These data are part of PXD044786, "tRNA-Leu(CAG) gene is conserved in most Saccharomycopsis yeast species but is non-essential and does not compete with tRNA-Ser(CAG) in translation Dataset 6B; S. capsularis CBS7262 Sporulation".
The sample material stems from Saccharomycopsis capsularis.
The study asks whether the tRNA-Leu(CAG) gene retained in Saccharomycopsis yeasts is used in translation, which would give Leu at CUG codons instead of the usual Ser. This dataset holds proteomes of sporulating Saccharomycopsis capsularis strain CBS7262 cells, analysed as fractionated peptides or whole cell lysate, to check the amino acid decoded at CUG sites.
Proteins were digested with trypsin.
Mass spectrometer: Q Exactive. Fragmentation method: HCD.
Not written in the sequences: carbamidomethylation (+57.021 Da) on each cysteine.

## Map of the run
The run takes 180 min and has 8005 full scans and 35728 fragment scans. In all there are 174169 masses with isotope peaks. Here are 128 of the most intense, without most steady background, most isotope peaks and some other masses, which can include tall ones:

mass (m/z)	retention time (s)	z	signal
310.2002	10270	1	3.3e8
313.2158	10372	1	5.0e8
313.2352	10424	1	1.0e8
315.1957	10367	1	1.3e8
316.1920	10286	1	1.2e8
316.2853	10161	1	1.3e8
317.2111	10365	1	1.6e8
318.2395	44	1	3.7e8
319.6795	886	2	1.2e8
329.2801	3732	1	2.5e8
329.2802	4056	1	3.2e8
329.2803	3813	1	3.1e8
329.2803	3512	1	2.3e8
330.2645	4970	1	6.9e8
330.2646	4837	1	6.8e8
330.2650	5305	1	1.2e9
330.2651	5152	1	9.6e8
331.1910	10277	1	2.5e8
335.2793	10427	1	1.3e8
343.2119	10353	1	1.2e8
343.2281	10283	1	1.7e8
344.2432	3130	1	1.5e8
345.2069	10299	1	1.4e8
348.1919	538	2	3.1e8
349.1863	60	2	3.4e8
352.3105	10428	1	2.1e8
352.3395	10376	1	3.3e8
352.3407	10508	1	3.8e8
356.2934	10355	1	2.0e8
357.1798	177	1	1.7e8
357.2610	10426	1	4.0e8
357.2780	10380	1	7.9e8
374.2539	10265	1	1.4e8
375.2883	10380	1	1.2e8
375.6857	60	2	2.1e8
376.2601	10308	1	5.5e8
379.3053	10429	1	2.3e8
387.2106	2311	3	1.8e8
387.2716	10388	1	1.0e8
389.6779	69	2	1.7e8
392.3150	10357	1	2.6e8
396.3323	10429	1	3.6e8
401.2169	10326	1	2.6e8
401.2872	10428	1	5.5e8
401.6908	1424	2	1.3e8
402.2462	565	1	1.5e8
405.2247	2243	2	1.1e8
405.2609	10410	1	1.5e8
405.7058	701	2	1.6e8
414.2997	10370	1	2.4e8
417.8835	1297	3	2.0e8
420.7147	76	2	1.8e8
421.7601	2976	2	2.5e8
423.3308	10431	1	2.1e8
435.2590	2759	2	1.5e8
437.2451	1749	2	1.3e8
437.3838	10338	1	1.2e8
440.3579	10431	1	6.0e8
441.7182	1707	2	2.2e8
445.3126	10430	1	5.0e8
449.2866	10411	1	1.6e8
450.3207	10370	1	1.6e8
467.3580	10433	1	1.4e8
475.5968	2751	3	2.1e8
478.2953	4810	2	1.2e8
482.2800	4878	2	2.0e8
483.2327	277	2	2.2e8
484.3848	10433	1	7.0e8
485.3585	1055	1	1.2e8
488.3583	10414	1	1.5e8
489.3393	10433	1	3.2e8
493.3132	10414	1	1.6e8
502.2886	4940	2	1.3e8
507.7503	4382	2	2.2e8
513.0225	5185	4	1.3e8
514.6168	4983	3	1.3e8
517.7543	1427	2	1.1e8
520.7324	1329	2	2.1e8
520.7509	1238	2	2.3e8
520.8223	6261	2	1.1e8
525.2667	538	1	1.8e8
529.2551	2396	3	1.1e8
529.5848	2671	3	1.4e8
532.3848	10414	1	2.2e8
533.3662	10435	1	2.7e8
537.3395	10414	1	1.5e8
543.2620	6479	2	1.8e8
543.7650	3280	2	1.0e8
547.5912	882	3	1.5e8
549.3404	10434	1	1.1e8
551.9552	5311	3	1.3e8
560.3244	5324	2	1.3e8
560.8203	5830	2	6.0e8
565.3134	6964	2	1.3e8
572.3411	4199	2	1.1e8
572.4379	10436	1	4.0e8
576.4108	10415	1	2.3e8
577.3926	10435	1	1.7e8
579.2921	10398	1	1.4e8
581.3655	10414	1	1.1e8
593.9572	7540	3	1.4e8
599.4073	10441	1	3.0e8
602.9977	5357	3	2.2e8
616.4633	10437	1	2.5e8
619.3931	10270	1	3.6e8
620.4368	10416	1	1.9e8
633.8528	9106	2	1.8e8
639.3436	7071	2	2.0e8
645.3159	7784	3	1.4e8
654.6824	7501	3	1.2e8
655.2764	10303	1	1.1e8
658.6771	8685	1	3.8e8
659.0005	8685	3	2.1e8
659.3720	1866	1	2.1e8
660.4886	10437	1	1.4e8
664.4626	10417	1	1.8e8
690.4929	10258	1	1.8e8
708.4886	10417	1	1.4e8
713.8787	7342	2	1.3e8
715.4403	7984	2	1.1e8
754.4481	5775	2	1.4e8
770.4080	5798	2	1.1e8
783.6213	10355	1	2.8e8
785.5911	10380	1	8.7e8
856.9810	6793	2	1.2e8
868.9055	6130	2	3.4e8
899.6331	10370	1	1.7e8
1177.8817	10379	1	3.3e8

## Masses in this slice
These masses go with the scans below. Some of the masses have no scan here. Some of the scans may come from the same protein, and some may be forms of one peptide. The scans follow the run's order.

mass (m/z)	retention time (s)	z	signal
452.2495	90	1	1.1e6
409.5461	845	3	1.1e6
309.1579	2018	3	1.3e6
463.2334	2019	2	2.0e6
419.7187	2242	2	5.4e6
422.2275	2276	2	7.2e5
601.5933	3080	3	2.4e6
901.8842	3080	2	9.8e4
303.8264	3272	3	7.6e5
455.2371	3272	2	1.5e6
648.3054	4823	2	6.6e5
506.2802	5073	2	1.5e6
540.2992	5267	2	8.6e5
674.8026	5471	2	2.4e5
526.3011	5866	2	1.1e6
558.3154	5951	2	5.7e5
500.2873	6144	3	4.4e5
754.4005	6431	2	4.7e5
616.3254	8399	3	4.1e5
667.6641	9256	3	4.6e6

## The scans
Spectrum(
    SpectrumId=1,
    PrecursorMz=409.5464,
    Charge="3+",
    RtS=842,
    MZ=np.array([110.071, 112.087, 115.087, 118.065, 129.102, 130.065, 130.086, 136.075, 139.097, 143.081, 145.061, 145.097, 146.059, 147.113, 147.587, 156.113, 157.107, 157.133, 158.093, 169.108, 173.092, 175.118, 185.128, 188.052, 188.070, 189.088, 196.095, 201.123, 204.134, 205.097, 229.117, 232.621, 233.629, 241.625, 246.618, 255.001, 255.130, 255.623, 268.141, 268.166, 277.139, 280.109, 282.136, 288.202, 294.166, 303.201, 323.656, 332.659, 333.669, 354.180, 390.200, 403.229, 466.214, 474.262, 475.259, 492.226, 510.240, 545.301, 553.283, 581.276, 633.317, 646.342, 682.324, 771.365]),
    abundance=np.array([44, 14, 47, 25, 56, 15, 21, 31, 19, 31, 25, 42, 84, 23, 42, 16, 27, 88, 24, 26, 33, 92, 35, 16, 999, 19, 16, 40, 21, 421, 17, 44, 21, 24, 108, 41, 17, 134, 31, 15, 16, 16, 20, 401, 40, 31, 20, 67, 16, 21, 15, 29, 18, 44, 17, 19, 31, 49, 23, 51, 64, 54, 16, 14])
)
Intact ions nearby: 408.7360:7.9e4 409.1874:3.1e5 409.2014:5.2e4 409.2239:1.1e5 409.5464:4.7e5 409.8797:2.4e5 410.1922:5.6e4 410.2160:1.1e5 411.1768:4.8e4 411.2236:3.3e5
Top candidate: RHDTATAADLR (very strong)
Marked peaks:
175.118 y1 +R
288.202 y2 +L
403.229 y3 +D
474.262 y4 +A
545.301 y5 +A
646.342 y6 +T
294.166 b2 +RH
147.587 b2^2
205.097 b3^2 +D
510.240 b4 +T
255.623 b4^2
581.276 b5 +A
682.324 b6 +T
157.107 y1-18
158.093 y1-17
277.139 b2-17
196.095 b3-18^2
492.226 b4-18
246.618 b4-18^2
282.136 b5-18^2
332.659 b6-18^2
553.283 a5
115.087 internal AA-28
143.081 internal AA
145.097 internal TA-28
173.092 internal TA
201.123 internal DL-28
229.117 internal DL
110.071 imm(H)
112.087 imm(R-17)

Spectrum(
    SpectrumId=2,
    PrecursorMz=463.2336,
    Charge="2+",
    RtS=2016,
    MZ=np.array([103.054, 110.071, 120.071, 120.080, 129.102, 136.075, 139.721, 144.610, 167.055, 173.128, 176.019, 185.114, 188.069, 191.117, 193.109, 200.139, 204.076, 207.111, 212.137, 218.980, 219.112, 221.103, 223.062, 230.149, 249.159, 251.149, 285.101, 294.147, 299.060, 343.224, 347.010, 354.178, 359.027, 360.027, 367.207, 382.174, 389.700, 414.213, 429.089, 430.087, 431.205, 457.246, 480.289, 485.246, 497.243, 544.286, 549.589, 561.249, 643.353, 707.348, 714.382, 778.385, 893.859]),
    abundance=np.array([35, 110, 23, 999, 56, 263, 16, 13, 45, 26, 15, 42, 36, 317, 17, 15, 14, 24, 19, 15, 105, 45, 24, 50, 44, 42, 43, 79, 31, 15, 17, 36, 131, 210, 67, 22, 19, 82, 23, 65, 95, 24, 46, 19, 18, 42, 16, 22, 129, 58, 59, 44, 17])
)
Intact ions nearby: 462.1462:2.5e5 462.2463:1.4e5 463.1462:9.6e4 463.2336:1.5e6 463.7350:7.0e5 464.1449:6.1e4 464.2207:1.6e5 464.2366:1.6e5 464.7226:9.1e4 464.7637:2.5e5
Top candidate: FAYLHM[Oxidation]K (very strong)
Marked peaks:
294.147 y2 +M[Oxidation]K
431.205 y3 +H
544.286 y4 +L
707.348 y5 +Y
354.178 y5^2
778.385 y6 +A
389.700 y6^2
219.112 b2 +FA
382.174 b3 +Y
129.102 y1-18
230.149 y2-64
367.207 y3-64
480.289 y4-64
643.353 y5-64
191.117 a2
251.149 internal LH
285.101 internal HM[Oxidation]
414.213 internal YLH
485.246 internal AYLH
561.249 internal YLHM[Oxidation]
110.071 imm(H)
120.080 imm(F)
136.075 imm(Y)

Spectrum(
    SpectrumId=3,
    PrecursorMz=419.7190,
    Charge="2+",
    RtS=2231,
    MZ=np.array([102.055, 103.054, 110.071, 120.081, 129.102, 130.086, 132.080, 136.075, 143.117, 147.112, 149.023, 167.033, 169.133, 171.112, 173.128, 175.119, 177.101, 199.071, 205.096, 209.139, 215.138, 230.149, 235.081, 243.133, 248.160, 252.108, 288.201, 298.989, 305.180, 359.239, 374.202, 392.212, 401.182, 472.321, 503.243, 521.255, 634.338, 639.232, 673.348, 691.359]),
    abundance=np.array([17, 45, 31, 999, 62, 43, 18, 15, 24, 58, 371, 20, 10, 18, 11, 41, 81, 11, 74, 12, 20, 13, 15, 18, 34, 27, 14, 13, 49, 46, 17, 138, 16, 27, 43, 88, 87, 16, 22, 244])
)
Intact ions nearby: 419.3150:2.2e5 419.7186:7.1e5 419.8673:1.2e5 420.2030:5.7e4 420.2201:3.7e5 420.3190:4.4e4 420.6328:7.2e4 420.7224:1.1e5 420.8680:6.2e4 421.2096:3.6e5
Top candidate: FGLESGTK (very strong)
Marked peaks:
147.112 y1 +K
248.160 y2 +T
305.180 y3 +G
392.212 y4 +S
521.255 y5 +E
634.338 y6 +L
691.359 y7 +G
205.096 b2 +FG
129.102 y1-18
130.086 y1-17
230.149 y2-18
374.202 y4-18
503.243 y5-18
673.348 y7-18
177.101 a2
143.117 internal GL-28
171.112 internal GL
215.138 internal LE-28
243.133 internal LE
102.055 imm(E)
120.081 imm(F)

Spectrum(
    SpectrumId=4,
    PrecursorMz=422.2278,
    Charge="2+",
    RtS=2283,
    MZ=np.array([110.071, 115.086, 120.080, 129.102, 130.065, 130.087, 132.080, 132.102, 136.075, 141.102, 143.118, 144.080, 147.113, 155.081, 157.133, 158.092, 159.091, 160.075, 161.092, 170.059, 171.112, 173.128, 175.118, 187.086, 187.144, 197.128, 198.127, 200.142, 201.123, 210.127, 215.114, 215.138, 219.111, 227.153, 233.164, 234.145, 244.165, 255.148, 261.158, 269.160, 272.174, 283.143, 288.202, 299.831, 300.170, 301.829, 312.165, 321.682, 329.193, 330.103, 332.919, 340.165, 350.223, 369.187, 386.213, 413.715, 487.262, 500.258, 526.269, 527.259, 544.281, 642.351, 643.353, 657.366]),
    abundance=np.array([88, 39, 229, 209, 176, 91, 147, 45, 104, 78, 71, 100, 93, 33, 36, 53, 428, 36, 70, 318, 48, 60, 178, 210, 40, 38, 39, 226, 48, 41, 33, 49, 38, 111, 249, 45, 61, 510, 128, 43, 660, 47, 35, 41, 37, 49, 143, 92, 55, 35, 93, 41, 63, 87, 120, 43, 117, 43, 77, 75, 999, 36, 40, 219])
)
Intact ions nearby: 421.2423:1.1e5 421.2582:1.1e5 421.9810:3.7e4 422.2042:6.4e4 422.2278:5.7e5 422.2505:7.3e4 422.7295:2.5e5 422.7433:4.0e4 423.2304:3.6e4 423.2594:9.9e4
Top candidate: WIGTGPGR (very strong)
Marked peaks:
175.118 y1 +R
329.193 y3 +PG
386.213 y4 +G
487.262 y5 +T
544.281 y6 +G
657.366 y7 +I
300.170 b2 +WI
158.092 y1-17
215.114 y2-17
312.165 y3-17
369.187 y4-17
526.269 y6-18
527.259 y6-17
272.174 a2
413.715 prec-17^2
143.118 internal IG-28
155.081 internal GP
171.112 internal IG
159.091 imm(W)

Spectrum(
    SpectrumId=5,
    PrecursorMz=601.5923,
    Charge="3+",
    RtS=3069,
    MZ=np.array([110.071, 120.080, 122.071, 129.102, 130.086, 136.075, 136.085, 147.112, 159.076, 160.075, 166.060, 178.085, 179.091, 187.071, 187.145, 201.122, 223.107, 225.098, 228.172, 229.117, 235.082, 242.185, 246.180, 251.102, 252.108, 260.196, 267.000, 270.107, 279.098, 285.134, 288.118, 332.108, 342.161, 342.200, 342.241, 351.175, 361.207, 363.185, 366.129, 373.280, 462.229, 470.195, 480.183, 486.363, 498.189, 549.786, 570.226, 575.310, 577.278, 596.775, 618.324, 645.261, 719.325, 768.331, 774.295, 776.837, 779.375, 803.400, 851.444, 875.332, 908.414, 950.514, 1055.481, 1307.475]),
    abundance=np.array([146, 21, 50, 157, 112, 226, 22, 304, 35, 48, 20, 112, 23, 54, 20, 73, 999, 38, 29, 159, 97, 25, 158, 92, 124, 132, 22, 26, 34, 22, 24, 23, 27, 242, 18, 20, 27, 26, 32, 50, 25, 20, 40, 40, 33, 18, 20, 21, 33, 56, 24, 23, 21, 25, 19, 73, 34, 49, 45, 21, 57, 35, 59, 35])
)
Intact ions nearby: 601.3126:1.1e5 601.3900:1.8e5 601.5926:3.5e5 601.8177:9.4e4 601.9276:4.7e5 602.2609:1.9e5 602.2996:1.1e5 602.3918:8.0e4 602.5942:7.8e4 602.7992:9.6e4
Top candidate: SYDASSHFETTTDDVK (very strong)
Marked peaks:
147.112 y1 +K
246.180 y2 +V
361.207 y3 +D
577.278 y5 +TD
779.375 y7 +TT
908.414 y8 +E
1055.481 y9 +F
596.775 y10^2 +H
719.325 y13^2 +ASS
776.837 y14^2 +D
251.102 b2 +SY
366.129 b3 +D
129.102 y1-18
130.086 y1-17
228.172 y2-18
768.331 y14-17^2
223.107 a2
159.076 internal AS
187.071 internal DA
225.098 internal SH
279.098 internal YD
285.134 internal HF
332.108 internal TDD
110.071 imm(H)
120.080 imm(F)
136.075 imm(Y)
Probably co-isolated: NHVFLVETDK, charge 2, m/z 601.31; its peaks: b2 252.108, b3 351.175, y3 363.185, y7 851.444, y8 950.514

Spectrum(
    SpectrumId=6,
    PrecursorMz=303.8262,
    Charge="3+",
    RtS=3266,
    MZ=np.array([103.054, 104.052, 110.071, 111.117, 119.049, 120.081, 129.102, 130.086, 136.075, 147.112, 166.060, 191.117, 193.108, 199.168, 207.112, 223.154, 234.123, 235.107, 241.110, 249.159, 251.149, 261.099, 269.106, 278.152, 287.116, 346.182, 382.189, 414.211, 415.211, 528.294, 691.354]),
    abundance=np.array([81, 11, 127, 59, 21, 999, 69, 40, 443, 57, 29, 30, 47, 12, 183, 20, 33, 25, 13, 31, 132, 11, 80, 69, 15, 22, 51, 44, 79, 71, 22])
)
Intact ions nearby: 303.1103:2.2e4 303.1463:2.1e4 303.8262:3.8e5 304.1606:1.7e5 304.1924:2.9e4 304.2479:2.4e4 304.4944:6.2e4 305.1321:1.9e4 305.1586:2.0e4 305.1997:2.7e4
Relative to scan 2, this peptide measures about 16.00 Da lighter. Moved by the same mass, divided by the ion's charge: scan 2's y2 to 278.152, y3 to 415.211, y4 to 528.294, y5 to 691.354, y5^2 to 346.182.
Top candidate: FAYLHMK (very strong)
Marked peaks:
147.112 y1 +K
278.152 y2 +M
415.211 y3 +H
528.294 y4 +L
691.354 y5 +Y
346.182 y5^2
129.102 y1-18
130.086 y1-17
191.117 a2
207.112 internal AY-28
223.154 internal LH-28
235.107 internal AY
241.110 internal HM-28
251.149 internal LH
269.106 internal HM
382.189 internal LHM
414.211 internal YLH
104.052 imm(M)
110.071 imm(H)
120.081 imm(F)
136.075 imm(Y)

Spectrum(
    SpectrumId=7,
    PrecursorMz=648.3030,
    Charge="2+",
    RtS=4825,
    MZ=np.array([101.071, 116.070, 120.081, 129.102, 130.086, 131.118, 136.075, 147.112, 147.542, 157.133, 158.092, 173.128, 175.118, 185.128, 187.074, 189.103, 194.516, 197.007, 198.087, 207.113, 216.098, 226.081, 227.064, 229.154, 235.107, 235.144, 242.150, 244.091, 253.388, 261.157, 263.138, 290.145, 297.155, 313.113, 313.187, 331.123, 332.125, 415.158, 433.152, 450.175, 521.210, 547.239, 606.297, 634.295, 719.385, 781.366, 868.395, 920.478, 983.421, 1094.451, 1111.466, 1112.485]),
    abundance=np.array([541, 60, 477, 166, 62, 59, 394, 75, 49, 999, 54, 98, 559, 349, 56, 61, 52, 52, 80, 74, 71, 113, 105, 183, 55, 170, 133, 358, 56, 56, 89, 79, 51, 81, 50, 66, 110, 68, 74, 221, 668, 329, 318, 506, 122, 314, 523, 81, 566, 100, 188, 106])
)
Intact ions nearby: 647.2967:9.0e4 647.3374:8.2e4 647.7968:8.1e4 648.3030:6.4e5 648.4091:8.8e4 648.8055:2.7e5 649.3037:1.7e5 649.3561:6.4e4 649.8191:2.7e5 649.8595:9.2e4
Top candidate: ALQDSFLACDR (very strong)
Marked peaks:
175.118 y1 +R
290.145 y2 +D
450.175 y3 +C
521.210 y4 +A
634.295 y5 +L
781.366 y6 +F
868.395 y7 +S
983.421 y8 +D
185.128 b2 +AL
313.187 b3 +Q
158.092 y1-17
433.152 y3-17
1094.451 y9-17
547.239 y9-18^2
157.133 a2
207.113 internal SF-28
216.098 internal QD-28
235.107 internal SF
242.150 internal LQ
244.091 internal QD
261.157 internal FL
313.113 internal QDS-18
331.123 internal QDS
101.071 imm(Q)
120.081 imm(F)

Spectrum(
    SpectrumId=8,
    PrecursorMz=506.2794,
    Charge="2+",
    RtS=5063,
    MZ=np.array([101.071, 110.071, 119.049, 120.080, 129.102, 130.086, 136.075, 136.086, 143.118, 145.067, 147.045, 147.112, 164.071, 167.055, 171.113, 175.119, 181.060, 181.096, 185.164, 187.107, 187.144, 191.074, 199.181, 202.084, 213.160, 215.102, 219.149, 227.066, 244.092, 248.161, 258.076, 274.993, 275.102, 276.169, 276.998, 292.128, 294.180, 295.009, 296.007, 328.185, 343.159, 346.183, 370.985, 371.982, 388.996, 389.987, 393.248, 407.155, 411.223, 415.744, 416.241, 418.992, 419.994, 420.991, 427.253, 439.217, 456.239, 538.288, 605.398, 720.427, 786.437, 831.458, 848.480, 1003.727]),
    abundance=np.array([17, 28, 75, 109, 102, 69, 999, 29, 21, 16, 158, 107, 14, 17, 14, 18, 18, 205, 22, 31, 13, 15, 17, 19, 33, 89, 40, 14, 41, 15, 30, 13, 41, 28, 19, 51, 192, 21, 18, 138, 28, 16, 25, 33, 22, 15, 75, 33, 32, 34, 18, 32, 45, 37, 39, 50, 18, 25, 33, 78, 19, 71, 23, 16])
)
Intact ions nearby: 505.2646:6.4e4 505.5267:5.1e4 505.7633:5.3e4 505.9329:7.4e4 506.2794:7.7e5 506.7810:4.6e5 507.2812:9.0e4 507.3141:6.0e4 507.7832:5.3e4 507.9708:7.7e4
Top candidate: YQDVLVFK (very strong)
Marked peaks:
147.112 y1 +K
294.180 y2 +F
393.248 y3 +V
605.398 y5 +VL
720.427 y6 +D
848.480 y7 +Q
292.128 b2 +YQ
407.155 b3 +D
129.102 y1-18
130.086 y1-17
276.169 y2-18
831.458 y7-17
415.744 y7-18^2
275.102 b2-17
185.164 internal VL-28
187.107 internal DV-28
213.160 internal VL
215.102 internal DV
244.092 internal QD
328.185 internal DVL
343.159 internal QDV
427.253 internal DVLV
101.071 imm(Q)
120.080 imm(F)
136.075 imm(Y)

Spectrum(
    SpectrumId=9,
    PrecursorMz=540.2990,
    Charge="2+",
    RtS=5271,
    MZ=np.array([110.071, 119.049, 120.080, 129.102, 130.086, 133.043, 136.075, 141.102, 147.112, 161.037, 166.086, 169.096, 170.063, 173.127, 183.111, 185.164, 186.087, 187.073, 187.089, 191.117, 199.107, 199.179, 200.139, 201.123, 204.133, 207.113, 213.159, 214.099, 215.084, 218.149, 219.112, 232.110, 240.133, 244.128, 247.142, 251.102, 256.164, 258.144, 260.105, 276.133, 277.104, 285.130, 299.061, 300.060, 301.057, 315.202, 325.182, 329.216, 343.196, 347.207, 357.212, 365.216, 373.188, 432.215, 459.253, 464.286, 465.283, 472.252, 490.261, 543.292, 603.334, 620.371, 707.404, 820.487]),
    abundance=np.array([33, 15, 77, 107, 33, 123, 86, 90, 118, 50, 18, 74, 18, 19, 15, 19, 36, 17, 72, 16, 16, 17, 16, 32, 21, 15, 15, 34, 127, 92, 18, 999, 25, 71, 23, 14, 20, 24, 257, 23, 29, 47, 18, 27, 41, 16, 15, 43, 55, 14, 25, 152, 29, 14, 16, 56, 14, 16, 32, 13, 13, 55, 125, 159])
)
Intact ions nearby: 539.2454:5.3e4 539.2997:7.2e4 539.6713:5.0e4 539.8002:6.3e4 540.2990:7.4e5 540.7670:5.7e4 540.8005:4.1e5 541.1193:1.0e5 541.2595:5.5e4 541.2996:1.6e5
Top candidate: CVLSGVVFAK (very strong)
Marked peaks:
147.112 y1 +K
218.149 y2 +A
365.216 y3 +F
464.286 y4 +V
620.371 y6 +GV
707.404 y7 +S
820.487 y8 +L
260.105 b2 +CV
373.188 b3 +L
129.102 y1-18
130.086 y1-17
200.139 y2-18
201.123 y2-17
347.207 y3-18
133.043 a1
232.110 a2
185.164 internal VL-28
191.117 internal FA-28
213.159 internal VL
219.112 internal FA
240.133 internal LSG-18
244.128 internal SGV
247.142 internal VF
256.164 internal GVV
258.144 internal LSG
343.196 internal SGVV
357.212 internal VLSG
120.080 imm(F)

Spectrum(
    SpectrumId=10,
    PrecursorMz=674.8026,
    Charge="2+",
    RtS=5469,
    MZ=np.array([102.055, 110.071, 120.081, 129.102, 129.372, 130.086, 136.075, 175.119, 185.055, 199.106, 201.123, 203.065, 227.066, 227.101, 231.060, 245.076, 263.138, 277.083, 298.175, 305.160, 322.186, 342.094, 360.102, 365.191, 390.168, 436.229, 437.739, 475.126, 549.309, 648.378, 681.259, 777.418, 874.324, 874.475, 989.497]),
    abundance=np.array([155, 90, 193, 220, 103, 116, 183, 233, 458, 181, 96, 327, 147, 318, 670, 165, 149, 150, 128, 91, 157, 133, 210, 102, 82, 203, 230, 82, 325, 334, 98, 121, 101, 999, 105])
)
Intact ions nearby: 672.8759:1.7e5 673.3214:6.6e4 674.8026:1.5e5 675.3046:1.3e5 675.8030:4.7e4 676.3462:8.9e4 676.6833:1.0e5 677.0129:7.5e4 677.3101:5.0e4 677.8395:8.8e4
Top candidate: DDEDPEVLNFR (very strong)
Marked peaks:
175.119 y1 +R
322.186 y2 +F
436.229 y3 +N
549.309 y4 +L
648.378 y5 +V
777.418 y6 +E
874.475 y7 +P
437.739 y7^2
989.497 y8 +D
231.060 b2 +DD
360.102 b3 +E
475.126 b4 +D
305.160 y2-17
342.094 b3-18
203.065 a2
199.106 internal PE-28
227.066 internal DE-18
227.101 internal PE
245.076 internal DE
102.055 imm(E)
120.081 imm(F)

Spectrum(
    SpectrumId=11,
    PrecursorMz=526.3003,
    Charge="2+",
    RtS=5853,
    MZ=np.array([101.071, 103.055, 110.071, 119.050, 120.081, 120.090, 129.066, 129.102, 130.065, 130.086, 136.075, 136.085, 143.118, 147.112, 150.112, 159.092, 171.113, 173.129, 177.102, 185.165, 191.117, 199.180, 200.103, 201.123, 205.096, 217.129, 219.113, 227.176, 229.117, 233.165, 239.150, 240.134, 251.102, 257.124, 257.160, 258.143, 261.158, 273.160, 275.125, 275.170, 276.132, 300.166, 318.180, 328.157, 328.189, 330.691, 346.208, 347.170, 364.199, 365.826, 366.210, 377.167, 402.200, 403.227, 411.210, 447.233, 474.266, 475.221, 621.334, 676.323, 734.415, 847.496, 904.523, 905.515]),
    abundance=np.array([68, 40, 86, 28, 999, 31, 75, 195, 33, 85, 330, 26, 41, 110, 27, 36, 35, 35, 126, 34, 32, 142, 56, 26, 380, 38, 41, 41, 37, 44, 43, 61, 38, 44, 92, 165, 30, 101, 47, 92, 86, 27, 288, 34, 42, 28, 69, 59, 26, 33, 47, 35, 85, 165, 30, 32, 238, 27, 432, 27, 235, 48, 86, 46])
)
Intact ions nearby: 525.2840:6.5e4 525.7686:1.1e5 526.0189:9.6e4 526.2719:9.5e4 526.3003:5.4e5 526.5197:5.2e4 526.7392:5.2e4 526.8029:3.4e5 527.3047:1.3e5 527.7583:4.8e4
Top candidate: FGLIFAGAQK (very strong)
Marked peaks:
147.112 y1 +K
275.170 y2 +Q
346.208 y3 +A
403.227 y4 +G
474.266 y5 +A
621.334 y6 +F
734.415 y7 +I
847.496 y8 +L
904.523 y9 +G
205.096 b2 +FG
318.180 b3 +L
129.102 y1-18
130.086 y1-17
257.160 y2-18
258.143 y2-17
300.166 b3-18
177.102 a2
129.066 internal AG
143.118 internal GL-28
171.113 internal GL
191.117 internal FA-28
199.180 internal LI-28
200.103 internal AQ
219.113 internal FA
227.176 internal LI
233.165 internal IF-28
257.124 internal GAQ
261.158 internal IF
276.132 internal FAG
347.170 internal FAGA
101.071 imm(Q)
120.081 imm(F)

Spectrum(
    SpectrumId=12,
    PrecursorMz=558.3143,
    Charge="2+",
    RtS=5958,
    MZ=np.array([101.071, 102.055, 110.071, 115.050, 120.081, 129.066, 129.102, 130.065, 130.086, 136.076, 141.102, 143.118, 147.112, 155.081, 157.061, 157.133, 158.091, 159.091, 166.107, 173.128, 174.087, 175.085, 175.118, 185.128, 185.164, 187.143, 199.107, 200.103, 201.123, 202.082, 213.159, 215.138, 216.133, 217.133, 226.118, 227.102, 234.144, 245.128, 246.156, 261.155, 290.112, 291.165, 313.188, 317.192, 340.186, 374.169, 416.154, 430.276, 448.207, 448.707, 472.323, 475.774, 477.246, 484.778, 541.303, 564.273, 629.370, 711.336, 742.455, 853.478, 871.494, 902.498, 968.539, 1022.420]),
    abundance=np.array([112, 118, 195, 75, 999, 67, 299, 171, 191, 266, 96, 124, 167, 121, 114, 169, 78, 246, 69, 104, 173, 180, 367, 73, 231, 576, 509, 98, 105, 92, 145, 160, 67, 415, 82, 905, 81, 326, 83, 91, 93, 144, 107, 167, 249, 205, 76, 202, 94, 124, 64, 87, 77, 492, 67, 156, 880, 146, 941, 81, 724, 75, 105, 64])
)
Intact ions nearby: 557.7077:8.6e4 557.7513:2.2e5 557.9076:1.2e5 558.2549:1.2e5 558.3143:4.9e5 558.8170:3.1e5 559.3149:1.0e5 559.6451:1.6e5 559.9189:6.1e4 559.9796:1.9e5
Top candidate: FPELAQIAAR (very strong)
Marked peaks:
175.118 y1 +R
246.156 y2 +A
317.192 y3 +A
430.276 y4 +I
629.370 y6 +AQ
742.455 y7 +L
871.494 y8 +E
484.778 y9^2 +P
245.128 b2 +FP
374.169 b3 +E
158.091 y1-17
541.303 y5-17
853.478 y8-18
475.774 y9-18^2
217.133 a2
157.133 internal LA-28
185.128 internal LA
199.107 internal PE-28
200.103 internal AQ
227.102 internal PE
313.188 internal LAQ
340.186 internal PEL
101.071 imm(Q)
102.055 imm(E)
120.081 imm(F)

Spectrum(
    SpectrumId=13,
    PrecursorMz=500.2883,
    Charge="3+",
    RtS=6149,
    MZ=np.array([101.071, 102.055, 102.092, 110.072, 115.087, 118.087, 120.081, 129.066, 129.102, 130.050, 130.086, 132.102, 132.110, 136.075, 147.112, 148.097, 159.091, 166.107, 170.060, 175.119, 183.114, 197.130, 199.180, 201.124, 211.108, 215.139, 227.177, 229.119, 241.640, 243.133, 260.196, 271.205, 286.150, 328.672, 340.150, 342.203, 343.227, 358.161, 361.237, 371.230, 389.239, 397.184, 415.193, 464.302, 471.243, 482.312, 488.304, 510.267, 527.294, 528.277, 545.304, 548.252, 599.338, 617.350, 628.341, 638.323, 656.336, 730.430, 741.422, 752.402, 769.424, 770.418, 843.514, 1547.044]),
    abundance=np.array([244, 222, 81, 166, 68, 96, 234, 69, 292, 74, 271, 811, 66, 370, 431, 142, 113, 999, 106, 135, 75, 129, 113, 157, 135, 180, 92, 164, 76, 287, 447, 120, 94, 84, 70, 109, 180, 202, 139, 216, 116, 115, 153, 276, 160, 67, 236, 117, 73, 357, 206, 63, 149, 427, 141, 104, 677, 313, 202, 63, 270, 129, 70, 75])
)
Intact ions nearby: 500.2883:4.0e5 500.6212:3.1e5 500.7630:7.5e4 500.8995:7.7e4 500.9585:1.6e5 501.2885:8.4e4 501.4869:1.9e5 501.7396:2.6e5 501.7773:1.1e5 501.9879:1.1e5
Top candidate: ERELQLLEVEIK (very strong)
Marked peaks:
147.112 y1 +K
260.196 y2 +I
389.239 y3 +E
488.304 y4 +V
617.350 y5 +E
730.430 y6 +L
843.514 y7 +L
286.150 b2 +ER
415.193 b3 +E
528.277 b4 +L
656.336 b5 +Q
328.672 b5^2
769.424 b6 +L
129.102 y1-18
130.086 y1-17
371.230 y3-18
599.338 y5-18
397.184 b3-18
510.267 b4-18
638.323 b5-18
102.055 a1
628.341 a5
741.422 a6
340.150 internal EVE-18
342.203 internal LEV
358.161 internal EVE
471.243 internal LEVE
527.294 internal RELQ
101.071 imm(Q)

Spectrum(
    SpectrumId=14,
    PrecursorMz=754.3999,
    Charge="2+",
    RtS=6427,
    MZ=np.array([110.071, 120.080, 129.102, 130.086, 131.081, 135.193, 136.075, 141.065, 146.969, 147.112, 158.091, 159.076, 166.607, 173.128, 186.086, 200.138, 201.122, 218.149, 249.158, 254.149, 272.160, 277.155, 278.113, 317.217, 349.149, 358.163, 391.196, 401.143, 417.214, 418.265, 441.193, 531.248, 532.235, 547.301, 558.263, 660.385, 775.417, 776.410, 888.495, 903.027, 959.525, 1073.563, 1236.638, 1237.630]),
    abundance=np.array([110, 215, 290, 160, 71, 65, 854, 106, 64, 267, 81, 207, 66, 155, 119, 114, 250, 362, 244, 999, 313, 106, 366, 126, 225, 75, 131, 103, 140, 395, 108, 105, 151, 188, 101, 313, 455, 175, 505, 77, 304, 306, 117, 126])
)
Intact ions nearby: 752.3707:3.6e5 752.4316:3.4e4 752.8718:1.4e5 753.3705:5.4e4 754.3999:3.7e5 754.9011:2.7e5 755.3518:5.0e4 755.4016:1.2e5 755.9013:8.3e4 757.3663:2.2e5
Top candidate: none found

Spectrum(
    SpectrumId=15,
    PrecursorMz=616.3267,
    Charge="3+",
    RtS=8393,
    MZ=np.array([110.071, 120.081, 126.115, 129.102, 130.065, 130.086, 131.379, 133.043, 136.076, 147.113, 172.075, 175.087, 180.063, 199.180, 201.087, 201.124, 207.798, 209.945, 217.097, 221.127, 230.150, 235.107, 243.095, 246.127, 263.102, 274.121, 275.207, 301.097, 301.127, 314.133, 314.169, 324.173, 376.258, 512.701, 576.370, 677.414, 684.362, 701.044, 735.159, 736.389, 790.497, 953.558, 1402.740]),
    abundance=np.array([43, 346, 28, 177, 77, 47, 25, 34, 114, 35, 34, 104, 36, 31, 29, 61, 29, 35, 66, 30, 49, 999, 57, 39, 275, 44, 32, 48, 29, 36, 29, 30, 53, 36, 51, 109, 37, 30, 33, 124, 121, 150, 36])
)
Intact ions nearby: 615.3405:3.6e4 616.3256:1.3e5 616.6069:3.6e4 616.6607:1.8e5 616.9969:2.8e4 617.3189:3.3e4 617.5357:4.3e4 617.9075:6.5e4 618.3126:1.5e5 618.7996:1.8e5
Top candidate: DFLSGTCLYLTSLTKK (very strong)
Marked peaks:
147.113 y1 +K
275.207 y2 +K
376.258 y3 +T
576.370 y5 +SL
677.414 y6 +T
790.497 y7 +L
953.558 y8 +Y
736.389 y13^2
263.102 b2 +DF
129.102 y1-18
130.086 y1-17
684.362 y12-17^2
235.107 a2
201.124 internal LS
230.150 internal TK
246.127 internal CL-28
274.121 internal CL
120.081 imm(F)
133.043 imm(C(cam))
136.076 imm(Y)

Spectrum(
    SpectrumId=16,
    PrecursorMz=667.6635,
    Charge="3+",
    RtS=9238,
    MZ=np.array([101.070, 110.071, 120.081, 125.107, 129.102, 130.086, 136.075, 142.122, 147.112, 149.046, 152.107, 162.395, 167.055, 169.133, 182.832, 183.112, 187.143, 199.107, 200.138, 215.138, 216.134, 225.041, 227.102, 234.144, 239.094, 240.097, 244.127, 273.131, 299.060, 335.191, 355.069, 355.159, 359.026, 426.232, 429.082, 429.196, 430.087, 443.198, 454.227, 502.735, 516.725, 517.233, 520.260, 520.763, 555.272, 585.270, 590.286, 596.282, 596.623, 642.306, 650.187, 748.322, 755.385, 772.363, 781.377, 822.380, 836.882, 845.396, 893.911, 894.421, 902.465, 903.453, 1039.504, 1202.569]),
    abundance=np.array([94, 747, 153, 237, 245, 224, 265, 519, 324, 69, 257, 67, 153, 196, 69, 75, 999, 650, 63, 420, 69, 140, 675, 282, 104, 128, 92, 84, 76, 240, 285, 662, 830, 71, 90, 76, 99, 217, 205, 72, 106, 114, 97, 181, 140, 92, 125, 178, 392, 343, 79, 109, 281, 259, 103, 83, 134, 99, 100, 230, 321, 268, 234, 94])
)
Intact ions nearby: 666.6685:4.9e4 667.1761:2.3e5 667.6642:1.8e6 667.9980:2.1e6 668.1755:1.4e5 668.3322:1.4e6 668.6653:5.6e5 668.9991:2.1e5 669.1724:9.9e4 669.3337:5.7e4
Top candidate: LTPEQVMYHFISGYTSK (very strong)
Marked peaks:
147.112 y1 +K
234.144 y2 +S
335.191 y3 +T
555.272 y5 +GY
642.306 y6 +S
755.385 y7 +I
902.465 y8 +F
1039.504 y9 +H
520.260 y9^2
1202.569 y10 +Y
845.396 y14^2
893.911 y15^2 +P
596.282 y15^3
215.138 b2 +LT
129.102 y1-18
130.086 y1-17
216.134 y2-18
772.363 y13-17^2
836.882 y14-17^2
781.377 b7-18
187.143 a2
199.107 internal TP
227.102 internal PE
355.159 internal PEQ
454.227 internal PEQV
585.270 internal PEQVM
101.070 imm(Q)
110.071 imm(H)
120.081 imm(F)
136.075 imm(Y)

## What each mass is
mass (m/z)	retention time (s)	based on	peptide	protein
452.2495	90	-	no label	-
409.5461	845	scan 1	RHDTATAADLR	Chaperone ATPase (A0AAV5QGY0)
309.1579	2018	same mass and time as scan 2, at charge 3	FAYLHM[Oxidation]K	Ribosomal 60S subunit protein L31A (A0AAV5QG42)
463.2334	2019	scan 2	FAYLHM[Oxidation]K	Ribosomal 60S subunit protein L31A (A0AAV5QG42)
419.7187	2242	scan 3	FGLESGTK	Rab GDP dissociation inhibitor (A0AAV5QQ44)
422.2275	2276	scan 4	WIGTGPGR	Adenylosuccinate synthetase (A0AAV5QSZ9)
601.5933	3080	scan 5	SYDASSHFETTTDDVK	Rab GDP dissociation inhibitor (A0AAV5QQ44)
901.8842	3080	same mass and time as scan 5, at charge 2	SYDASSHFETTTDDVK	Rab GDP dissociation inhibitor (A0AAV5QQ44)
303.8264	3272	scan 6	FAYLHMK	Ribosomal 60S subunit protein L31A (A0AAV5QG42)
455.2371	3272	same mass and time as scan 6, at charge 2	FAYLHMK	Ribosomal 60S subunit protein L31A (A0AAV5QG42)
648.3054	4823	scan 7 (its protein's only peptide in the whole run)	ALQDSFLACDR	protein-serine/threonine phosphatase (A0AAV5QN60) (rests on one peptide)
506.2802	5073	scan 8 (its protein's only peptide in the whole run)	YQDVLVFK	Spermidine synthase (A0AAV5QH10) (rests on one peptide)
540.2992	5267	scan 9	CVLSGVVFAK	Nicotinate-nucleotide pyrophosphorylase [carboxylating] (A0AAV5QJ84)
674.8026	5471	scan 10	DDEDPEVLNFR	Mannosyl-oligosaccharide glucosidase (A0AAV5QVM8)
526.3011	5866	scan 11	FGLIFAGAQK	phosphoserine transaminase (A0AAV5QTK2)
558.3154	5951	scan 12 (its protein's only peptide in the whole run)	FPELAQIAAR	Hydrolase (A0AAV5QRY2) (rests on one peptide)
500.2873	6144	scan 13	ERELQLLEVEIK	Chaperone ATPase (A0AAV5QGY0)
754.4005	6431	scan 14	no label	-
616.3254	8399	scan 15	DFLSGTCLYLTSLTKK	Mannose-1-phosphate guanyltransferase (A0AAV5QVR3)
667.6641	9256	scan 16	LTPEQVMYHFISGYTSK	Phosphoenolpyruvate carboxykinase (ATP) (A0AAV5QL92)

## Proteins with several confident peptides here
- Scans 1 and 13: 2 peptides of Chaperone ATPase (DASC09_013090, A0AAV5QGY0, Saccharomycopsis crataegensis). These scans cover residues 419-430 and 497-507 of its 898 residues.
- Scans 3 and 5: 2 peptides of Rab GDP dissociation inhibitor (DASC09_040620, A0AAV5QQ44, Saccharomycopsis crataegensis). These scans cover residues 173-180 and 403-418 of its 445 residues.